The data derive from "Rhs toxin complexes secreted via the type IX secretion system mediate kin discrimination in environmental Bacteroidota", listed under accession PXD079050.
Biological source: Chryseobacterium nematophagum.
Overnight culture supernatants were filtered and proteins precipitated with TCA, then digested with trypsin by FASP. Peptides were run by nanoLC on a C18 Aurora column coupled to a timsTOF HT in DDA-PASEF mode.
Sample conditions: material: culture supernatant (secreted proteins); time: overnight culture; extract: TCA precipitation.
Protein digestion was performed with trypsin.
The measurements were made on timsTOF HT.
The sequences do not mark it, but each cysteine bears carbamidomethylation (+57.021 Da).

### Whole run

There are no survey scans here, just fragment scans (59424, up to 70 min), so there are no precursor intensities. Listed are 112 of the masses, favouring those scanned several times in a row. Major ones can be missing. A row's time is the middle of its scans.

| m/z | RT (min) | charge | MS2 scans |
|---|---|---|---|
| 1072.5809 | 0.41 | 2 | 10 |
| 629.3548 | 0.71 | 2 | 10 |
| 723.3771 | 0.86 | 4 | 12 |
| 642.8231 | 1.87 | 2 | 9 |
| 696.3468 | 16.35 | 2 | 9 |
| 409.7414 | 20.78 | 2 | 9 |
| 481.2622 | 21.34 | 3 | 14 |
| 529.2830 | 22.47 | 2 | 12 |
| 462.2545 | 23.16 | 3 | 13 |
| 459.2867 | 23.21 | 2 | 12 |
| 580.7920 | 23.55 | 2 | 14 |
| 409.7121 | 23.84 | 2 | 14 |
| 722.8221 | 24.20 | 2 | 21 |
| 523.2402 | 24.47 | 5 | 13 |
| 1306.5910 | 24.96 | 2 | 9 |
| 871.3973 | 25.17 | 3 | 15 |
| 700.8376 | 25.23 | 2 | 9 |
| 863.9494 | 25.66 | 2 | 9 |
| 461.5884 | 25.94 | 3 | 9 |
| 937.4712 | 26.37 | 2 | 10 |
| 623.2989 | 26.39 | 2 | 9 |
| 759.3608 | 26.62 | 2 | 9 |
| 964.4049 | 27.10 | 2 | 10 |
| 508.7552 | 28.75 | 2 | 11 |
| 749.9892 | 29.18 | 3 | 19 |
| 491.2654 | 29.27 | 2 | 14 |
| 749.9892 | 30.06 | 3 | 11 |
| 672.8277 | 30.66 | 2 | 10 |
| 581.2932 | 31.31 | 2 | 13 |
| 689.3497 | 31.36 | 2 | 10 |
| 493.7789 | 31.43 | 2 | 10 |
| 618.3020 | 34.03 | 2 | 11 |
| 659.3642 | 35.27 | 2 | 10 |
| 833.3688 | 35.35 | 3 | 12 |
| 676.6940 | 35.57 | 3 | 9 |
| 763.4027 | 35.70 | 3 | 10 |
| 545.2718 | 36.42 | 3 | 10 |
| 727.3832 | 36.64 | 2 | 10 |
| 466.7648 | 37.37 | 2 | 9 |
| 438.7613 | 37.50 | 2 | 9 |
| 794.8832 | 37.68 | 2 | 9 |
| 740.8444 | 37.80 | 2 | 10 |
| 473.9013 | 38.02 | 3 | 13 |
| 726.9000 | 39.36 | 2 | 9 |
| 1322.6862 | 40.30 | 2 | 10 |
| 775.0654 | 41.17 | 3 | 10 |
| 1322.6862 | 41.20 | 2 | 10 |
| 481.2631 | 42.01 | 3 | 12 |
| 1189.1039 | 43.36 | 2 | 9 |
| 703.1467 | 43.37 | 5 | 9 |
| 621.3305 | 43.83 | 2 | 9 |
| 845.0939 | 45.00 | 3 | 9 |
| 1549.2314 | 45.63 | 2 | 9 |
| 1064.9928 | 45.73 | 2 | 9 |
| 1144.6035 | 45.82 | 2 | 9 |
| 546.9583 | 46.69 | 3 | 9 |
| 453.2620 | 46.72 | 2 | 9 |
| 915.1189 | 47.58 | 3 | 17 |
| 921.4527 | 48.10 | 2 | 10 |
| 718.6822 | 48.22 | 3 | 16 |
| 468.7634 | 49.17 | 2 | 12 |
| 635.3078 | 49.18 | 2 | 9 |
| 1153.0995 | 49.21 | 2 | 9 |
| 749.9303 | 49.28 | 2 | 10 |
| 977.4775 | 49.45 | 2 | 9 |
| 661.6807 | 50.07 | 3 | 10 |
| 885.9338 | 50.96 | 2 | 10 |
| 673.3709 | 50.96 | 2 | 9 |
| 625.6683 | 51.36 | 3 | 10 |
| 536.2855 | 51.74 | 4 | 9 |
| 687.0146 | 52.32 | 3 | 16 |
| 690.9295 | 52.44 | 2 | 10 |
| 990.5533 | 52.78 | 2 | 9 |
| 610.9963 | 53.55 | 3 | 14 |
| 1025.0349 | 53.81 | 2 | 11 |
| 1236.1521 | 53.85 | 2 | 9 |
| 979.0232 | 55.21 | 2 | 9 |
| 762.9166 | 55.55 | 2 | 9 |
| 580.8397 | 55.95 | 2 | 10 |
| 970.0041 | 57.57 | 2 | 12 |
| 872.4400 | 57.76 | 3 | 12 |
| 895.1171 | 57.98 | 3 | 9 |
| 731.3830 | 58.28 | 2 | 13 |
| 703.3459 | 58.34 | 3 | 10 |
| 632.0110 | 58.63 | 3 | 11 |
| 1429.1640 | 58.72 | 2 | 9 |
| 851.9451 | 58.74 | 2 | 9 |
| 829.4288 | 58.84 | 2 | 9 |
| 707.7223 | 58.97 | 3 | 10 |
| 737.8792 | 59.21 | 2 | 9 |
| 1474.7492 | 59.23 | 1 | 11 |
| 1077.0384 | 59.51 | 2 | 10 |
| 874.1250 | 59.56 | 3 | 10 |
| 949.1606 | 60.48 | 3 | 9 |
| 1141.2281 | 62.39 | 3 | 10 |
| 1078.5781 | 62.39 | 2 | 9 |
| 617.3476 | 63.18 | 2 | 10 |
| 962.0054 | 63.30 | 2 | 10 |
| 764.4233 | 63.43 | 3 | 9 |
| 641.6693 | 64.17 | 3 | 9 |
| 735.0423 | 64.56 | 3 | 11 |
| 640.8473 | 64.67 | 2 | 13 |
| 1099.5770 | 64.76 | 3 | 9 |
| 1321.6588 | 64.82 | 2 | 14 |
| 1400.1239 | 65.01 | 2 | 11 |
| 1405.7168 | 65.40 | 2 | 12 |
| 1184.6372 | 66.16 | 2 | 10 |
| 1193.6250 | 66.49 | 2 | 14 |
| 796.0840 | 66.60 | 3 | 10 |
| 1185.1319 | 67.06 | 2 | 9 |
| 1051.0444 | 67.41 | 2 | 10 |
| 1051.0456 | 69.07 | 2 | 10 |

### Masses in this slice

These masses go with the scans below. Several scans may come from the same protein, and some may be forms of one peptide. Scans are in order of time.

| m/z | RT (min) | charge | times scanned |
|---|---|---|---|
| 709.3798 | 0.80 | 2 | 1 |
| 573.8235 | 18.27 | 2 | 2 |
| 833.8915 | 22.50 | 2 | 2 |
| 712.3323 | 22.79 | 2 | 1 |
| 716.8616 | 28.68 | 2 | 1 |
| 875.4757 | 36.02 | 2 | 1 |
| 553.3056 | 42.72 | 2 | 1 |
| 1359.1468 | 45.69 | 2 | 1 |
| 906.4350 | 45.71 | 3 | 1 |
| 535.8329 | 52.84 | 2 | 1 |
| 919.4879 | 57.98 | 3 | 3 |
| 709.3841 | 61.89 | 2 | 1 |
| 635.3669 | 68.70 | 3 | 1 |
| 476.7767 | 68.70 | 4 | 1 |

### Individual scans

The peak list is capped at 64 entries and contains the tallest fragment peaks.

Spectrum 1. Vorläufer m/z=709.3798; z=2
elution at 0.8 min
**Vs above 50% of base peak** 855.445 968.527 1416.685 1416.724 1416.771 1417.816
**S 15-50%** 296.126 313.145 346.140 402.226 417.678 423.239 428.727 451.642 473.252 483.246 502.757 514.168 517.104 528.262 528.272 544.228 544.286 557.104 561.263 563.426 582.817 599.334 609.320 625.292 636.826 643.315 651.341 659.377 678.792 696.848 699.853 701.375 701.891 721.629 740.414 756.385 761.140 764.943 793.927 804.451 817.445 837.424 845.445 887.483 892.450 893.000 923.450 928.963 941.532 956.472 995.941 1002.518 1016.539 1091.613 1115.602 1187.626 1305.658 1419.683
Peak labels: b5 = 528.262 | b7 = 740.414 | b8 = 855.445 | b9 = 968.527 | b10 = 1115.602 | y9-NH3 = 1002.518 | b6-H2O = 609.320 | b8-H2O = 837.424
Plausible peptides:
1) LVEGEVIDIFAVN (90%)

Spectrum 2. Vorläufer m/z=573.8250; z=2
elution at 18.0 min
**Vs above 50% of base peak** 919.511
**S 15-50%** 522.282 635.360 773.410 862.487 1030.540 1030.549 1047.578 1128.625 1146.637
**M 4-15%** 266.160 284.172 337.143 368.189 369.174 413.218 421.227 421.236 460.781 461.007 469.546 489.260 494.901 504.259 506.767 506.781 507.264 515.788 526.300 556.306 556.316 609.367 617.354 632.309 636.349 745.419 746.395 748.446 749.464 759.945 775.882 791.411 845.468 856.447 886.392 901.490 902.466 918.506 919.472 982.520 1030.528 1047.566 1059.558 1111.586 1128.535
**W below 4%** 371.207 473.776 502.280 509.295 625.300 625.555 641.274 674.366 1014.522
Peak labels: y2 = 284.172 | y3 = 421.227 | y4 = 522.282 | y5 = 635.360 | y6 = 748.446 | y7 = 862.487 | y8 = 919.511 | y9 = 1047.566 | y2-H2O = 266.160 | y5-H2O = 617.354 | y8-H2O = 901.490 | y9-NH3 = 1030.540 | b8-H2O = 845.468 | b9-H2O = 982.520 | p = 1146.637
Plausible peptides:
1) VQGNLLTHHK (99%)

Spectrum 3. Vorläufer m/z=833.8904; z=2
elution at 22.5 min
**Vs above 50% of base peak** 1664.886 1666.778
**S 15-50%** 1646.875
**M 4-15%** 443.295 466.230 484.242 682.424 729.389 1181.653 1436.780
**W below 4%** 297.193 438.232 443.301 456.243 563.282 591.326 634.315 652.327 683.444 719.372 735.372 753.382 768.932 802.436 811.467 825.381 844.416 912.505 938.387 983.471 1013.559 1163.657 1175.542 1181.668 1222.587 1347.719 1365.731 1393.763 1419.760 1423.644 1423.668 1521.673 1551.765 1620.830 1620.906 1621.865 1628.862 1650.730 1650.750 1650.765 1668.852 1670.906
Peak labels: y6 = 729.389 | y7 = 844.416 | y10 = 1175.542 | y12 = 1423.644 | y13 = 1551.765 | b5 = 563.282 | b8 = 938.387 | p-NH3^2+ = 825.381 | p = 1666.778
Plausible peptides:
1) DKTFAEMDPQDKNK (90%)

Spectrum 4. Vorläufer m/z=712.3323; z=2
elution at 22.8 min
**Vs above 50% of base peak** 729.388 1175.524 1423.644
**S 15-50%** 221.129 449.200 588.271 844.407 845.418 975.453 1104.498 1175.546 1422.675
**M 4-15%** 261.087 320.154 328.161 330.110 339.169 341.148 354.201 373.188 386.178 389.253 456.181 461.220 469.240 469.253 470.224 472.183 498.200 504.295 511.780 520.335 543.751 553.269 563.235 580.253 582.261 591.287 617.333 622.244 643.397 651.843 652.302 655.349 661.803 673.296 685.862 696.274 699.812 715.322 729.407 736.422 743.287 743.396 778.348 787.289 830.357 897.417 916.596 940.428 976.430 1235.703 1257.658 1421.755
Compared with scan 3, the neutral mass is about 243.12 Da lighter. Shared peaks include scan 3's y6, y7 and y10.
Peak labels: y3 = 389.253 | y6 = 729.388 | y7 = 844.407 | y8 = 975.453 | y9 = 1104.498 | y10 = 1175.546 | y10^2+ = 588.271 | y11^2+ = 661.803 | b4 = 449.200 | b5 = 580.253 | b10^2+ = 582.261 | y9-H2O^2+ = 543.751 | a2 = 221.129 | p = 1423.644 | internal DPQ = 341.148 | internal PQDK = 469.240 | internal MDPQ = 472.183
Plausible peptides:
1) TFAEMDPQDKNK (99%)

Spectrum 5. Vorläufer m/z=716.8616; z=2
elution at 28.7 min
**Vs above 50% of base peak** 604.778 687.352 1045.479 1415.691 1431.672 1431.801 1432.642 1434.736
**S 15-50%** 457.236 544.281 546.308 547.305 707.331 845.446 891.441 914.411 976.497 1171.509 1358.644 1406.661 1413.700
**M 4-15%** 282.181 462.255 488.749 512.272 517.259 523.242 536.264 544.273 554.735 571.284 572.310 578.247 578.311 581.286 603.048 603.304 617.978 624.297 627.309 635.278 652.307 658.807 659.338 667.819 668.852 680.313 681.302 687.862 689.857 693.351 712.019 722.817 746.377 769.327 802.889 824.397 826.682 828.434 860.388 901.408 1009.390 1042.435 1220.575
Peak labels: y4 = 546.308 | y7 = 845.446 | y8 = 976.497 | y8^2+ = 488.749 | y10 = 1220.575 | b4 = 457.236 | y7-NH3 = 828.434 | y9-H2O^2+ = 544.273 | y11-NH3^2+ = 658.807
Plausible peptides:
1) VLDEMEGIENRK (90%)

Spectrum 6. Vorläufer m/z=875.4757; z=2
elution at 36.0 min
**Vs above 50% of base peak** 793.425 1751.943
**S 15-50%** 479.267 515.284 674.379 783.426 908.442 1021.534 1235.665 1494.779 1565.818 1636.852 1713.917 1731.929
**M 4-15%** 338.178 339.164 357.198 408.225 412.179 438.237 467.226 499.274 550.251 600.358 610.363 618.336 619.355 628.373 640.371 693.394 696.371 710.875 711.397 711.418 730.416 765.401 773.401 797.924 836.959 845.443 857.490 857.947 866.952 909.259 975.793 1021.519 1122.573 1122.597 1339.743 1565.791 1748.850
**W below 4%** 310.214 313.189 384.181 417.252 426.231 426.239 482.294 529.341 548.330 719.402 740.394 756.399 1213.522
Peak labels: y2 = 338.178 | y3 = 467.226 | y5 = 696.371 | y6 = 793.425 | y7 = 908.442 | y8 = 1021.534 | y9 = 1122.573 | y10 = 1235.665 | y10^2+ = 618.336 | y13 = 1494.779 | y14 = 1565.818 | y14^2+ = 783.426 | y15 = 1636.852 | b4 = 313.189 | b6 = 515.284 | b7 = 628.373 | y12-NH3^2+ = 710.875 | b7-H2O = 610.363 | b8-H2O = 711.397 | p-NH3^2+ = 866.952
Plausible peptides:
1) IAAGTTLTLDPTKEYR (99%)

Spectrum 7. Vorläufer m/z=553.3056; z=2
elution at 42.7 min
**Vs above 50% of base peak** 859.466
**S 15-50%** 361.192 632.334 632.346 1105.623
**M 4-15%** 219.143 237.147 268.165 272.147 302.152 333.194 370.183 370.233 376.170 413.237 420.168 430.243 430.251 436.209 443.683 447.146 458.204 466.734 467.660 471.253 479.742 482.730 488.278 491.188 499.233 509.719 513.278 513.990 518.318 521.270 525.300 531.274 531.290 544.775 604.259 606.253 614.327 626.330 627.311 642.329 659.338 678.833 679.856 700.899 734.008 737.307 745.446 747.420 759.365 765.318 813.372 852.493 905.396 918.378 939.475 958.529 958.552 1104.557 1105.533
Peak labels: y2 = 333.194 | y3 = 430.243 | y4 = 531.290 | y5 = 632.346 | y7 = 859.466 | y8 = 958.529 | b3 = 361.192 | y4-H2O = 513.278 | y5-H2O = 614.327 | y8-NH3^2+ = 471.253 | b6-NH3 = 659.338 | internal ITTP = 413.237
Plausible peptides:
1) FVNITTPWK (99%)

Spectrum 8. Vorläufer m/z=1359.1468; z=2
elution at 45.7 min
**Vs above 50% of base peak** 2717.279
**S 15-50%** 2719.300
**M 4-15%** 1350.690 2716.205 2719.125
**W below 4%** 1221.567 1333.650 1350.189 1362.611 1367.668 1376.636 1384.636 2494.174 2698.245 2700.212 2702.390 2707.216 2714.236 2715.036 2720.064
Peak labels: y13 = 1221.567 | y14 = 1384.636 | b14 = 1333.650 | p = 2717.279
Plausible peptides:
1) SASGTSTSELGELIYGGTNTADNSGSIK (60%)

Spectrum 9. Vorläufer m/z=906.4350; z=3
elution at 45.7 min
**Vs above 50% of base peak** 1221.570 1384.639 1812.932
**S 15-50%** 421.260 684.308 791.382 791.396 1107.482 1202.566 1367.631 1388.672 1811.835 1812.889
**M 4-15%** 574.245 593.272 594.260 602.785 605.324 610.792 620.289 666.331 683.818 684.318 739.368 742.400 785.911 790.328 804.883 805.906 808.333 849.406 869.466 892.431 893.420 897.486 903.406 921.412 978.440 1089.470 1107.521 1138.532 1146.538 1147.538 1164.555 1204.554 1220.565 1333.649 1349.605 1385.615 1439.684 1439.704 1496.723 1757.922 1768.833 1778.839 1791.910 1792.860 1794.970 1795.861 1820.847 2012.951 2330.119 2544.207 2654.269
Peak labels: y6 = 605.324 | y8 = 791.396 | y9 = 892.431 | y11 = 1107.521 | y12 = 1164.555 | y13 = 1221.570 | y14 = 1384.639 | y16^2+ = 805.906 | b9 = 808.333 | b10 = 921.412 | b11 = 978.440 | b12 = 1107.482 | b13 = 1220.565 | b14 = 1333.649 | b15 = 1496.723 | y12-H2O = 1146.538 | y12-NH3 = 1147.538 | y13-NH3 = 1204.554 | y13-NH3^2+ = 602.785 | y14-H2O^2+ = 683.818 | y14-NH3^2+ = 684.308 | y18-H2O = 1778.839 | b7-H2O = 574.245 | b9-H2O = 790.328 | b10-H2O = 903.406 | b12-H2O = 1089.470 | b13-H2O = 1202.566 | a10 = 893.420
Plausible peptides:
1) SASGTSTSELGELIYGGTNTADNSGSIK (90%)

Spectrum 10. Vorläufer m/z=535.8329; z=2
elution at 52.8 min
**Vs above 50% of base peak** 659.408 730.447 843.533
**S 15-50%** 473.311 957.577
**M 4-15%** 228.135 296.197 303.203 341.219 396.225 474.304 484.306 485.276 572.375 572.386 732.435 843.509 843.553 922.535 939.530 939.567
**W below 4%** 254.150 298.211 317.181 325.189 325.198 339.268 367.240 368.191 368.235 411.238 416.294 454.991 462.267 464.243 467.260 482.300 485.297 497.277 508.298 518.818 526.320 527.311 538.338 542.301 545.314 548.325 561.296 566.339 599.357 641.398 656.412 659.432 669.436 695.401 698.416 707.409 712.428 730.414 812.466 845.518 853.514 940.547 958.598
Peak labels: none
Plausible peptides: none found

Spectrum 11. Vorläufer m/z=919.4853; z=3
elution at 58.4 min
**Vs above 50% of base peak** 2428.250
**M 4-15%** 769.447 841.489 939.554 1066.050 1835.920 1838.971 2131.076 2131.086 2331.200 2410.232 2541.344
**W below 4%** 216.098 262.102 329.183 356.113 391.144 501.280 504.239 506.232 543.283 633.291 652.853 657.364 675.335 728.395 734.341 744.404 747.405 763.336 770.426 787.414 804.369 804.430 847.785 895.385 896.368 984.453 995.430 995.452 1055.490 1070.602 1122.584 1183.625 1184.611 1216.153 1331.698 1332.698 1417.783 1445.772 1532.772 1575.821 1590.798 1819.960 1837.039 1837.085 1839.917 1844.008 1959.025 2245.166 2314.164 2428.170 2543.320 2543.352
Peak labels: y7 = 747.405 | y14^2+ = 744.404 | y18 = 1844.008 | y19 = 1959.025 | y21 = 2131.076 | y21^2+ = 1066.050 | y22^2+ = 1122.584 | y23 = 2331.200 | y24 = 2428.250 | y25 = 2541.344 | y25^3+ = 847.785 | b2 = 216.098 | b3 = 329.183 | y23-NH3 = 2314.164 | y24-H2O = 2410.232 | b19-H2O = 1835.920
Plausible peptides:
1) TNIPSLGDDSGLVVEALDGRPGIFSAR (90%)

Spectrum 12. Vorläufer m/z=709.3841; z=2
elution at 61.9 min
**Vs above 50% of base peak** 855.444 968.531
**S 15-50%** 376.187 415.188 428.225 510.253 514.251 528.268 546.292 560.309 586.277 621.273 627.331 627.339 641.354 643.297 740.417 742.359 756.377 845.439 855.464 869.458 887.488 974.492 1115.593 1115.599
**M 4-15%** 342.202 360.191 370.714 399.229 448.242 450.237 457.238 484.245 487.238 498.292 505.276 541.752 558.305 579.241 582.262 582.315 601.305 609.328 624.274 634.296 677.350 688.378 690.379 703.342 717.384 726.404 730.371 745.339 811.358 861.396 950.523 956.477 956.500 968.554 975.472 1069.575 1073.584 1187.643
The same precursor as scan 1, but 61 min later. Recurring here: that scan's b5, b7, b8, b9 and b10.
Peak labels: y4 = 450.237 | b3 = 342.202 | b4 = 399.229 | b5 = 528.268 | b6 = 627.339 | b7 = 740.417 | b8 = 855.444 | b9 = 968.531 | b10 = 1115.599 | y5-NH3 = 546.292 | b5-H2O = 510.253 | b6-H2O = 609.328 | b9-H2O = 950.523 | internal DIF = 376.187
Plausible peptides:
1) LVEGEVIDIFAVN (99%)

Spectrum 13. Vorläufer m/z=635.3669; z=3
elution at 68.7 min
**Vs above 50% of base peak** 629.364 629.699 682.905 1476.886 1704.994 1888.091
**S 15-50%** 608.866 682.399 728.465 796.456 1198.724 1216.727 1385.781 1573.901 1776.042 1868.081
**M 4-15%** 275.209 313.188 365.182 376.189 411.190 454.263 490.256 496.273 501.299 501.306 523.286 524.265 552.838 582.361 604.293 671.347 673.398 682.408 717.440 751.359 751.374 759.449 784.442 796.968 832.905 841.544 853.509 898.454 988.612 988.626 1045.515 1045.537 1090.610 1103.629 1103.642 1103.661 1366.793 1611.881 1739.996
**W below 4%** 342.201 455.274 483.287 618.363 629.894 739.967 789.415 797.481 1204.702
Peak labels: y2 = 275.209 | y4 = 501.306 | y6 = 728.465 | y7 = 841.544 | y8 = 988.612 | y9 = 1103.642 | y10 = 1216.727 | y10^2+ = 608.866 | y11^2+ = 682.399 | y12 = 1476.886 | y13^2+ = 796.456 | y14 = 1704.994 | y15 = 1776.042 | b3 = 313.188 | y4-H2O = 483.287 | y5-H2O = 582.361 | y10-H2O = 1198.724 | y11-H2O^2+ = 673.398 | y13-H2O = 1573.901 | b4-NH3 = 411.190 | b5-H2O = 523.286 | b5-NH3 = 524.265 | b6-NH3 = 671.347 | b8-H2O = 898.454 | b9-H2O = 1045.537 | b12-H2O = 1385.781 | b14-H2O = 1611.881 | b15-H2O = 1739.996 | p-H2O^3+ = 629.364 | p-NH3^3+ = 629.699 | internal LDL = 342.201 | internal KVPE = 454.263
Plausible peptides:
1) QALDLFLDFLKVPEKK (99%)

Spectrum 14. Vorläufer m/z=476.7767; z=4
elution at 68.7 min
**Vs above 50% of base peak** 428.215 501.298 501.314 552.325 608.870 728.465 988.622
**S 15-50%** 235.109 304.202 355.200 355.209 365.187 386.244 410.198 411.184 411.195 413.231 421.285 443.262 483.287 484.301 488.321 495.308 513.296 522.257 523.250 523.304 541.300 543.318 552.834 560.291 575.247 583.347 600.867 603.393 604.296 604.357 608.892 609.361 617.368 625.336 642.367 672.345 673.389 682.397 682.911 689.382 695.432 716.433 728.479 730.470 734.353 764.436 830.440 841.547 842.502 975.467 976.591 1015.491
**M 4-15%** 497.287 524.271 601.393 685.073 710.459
The same neutral mass as scan 13, in a different charge state and at about the same time. The peaks in common include scan 13's y4, y6, y7, y8, y10^2+ and y11^2+.
Peak labels: y4 = 501.298 | y6 = 728.465 | y7 = 841.547 | y7^2+ = 421.285 | y8 = 988.622 | y9^2+ = 552.325 | y10^2+ = 608.870 | y11^2+ = 682.397 | b4 = 428.215 | b5 = 541.300 | y3-H2O = 386.244 | y4-H2O = 483.287 | y5-NH3 = 583.347 | y6-H2O = 710.459 | y9-H2O^2+ = 543.318 | y11-H2O^2+ = 673.389 | b4-H2O = 410.198 | b4-NH3 = 411.184 | b5-NH3 = 524.271 | internal PEK = 355.200 | internal FLKV = 488.321
Plausible peptides:
1) QALDLFLDFLKVPEKK (99%)

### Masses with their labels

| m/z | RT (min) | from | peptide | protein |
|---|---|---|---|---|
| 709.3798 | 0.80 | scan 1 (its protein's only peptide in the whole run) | LVEGEVIDIFAVN | rplW (rests on one peptide) |
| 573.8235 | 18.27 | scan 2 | VQGNLLTHHK | rdgB |
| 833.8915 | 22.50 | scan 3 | DKTFAEMDPQDKNK | rdgB |
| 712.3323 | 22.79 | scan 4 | TFAEMDPQDKNK | rdgB |
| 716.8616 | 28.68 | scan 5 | VLDEMEGIENRK | rdgB |
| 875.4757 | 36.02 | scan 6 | IAAGTTLTLDPTKEYR | T9SS C-terminal target domain-containing protein (A0A3M7LA58) |
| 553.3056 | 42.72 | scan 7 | FVNITTPWK | T9SS C-terminal target domain-containing protein (A0A3M7LA58) |
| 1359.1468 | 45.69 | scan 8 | SASGTSTSELGELIYGGTNTADNSGSIK (uncertain) | T9SS C-terminal target domain-containing protein (A0A3M7LA58), if the peptide is right |
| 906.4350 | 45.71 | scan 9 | SASGTSTSELGELIYGGTNTADNSGSIK | T9SS C-terminal target domain-containing protein (A0A3M7LA58) |
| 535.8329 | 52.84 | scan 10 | unknown | - |
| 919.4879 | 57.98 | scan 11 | TNIPSLGDDSGLVVEALDGRPGIFSAR | rdgB |
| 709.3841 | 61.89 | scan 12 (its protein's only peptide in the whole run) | LVEGEVIDIFAVN | rplW (rests on one peptide) |
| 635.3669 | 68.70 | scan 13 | QALDLFLDFLKVPEKK | rdgB |
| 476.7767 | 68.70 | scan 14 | QALDLFLDFLKVPEKK | rdgB |

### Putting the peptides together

- Scans 2, 3, 4, 5, 11, 13 and 14: 6 peptides of dITP/XTP pyrophosphatase (rdgB, A0A3M7L966). These scans cover residues 62-88, 102-113, 135-144, 161-174 and 180-195 of its 195 residues.
- Scans 6, 7 and 9: 3 peptides of T9SS C-terminal target domain-containing protein (D1632_07340, A0A3M7LA58). These scans cover residues 47-62, 136-163 and 344-352 of its 399 residues. Scan 8 may belong here too.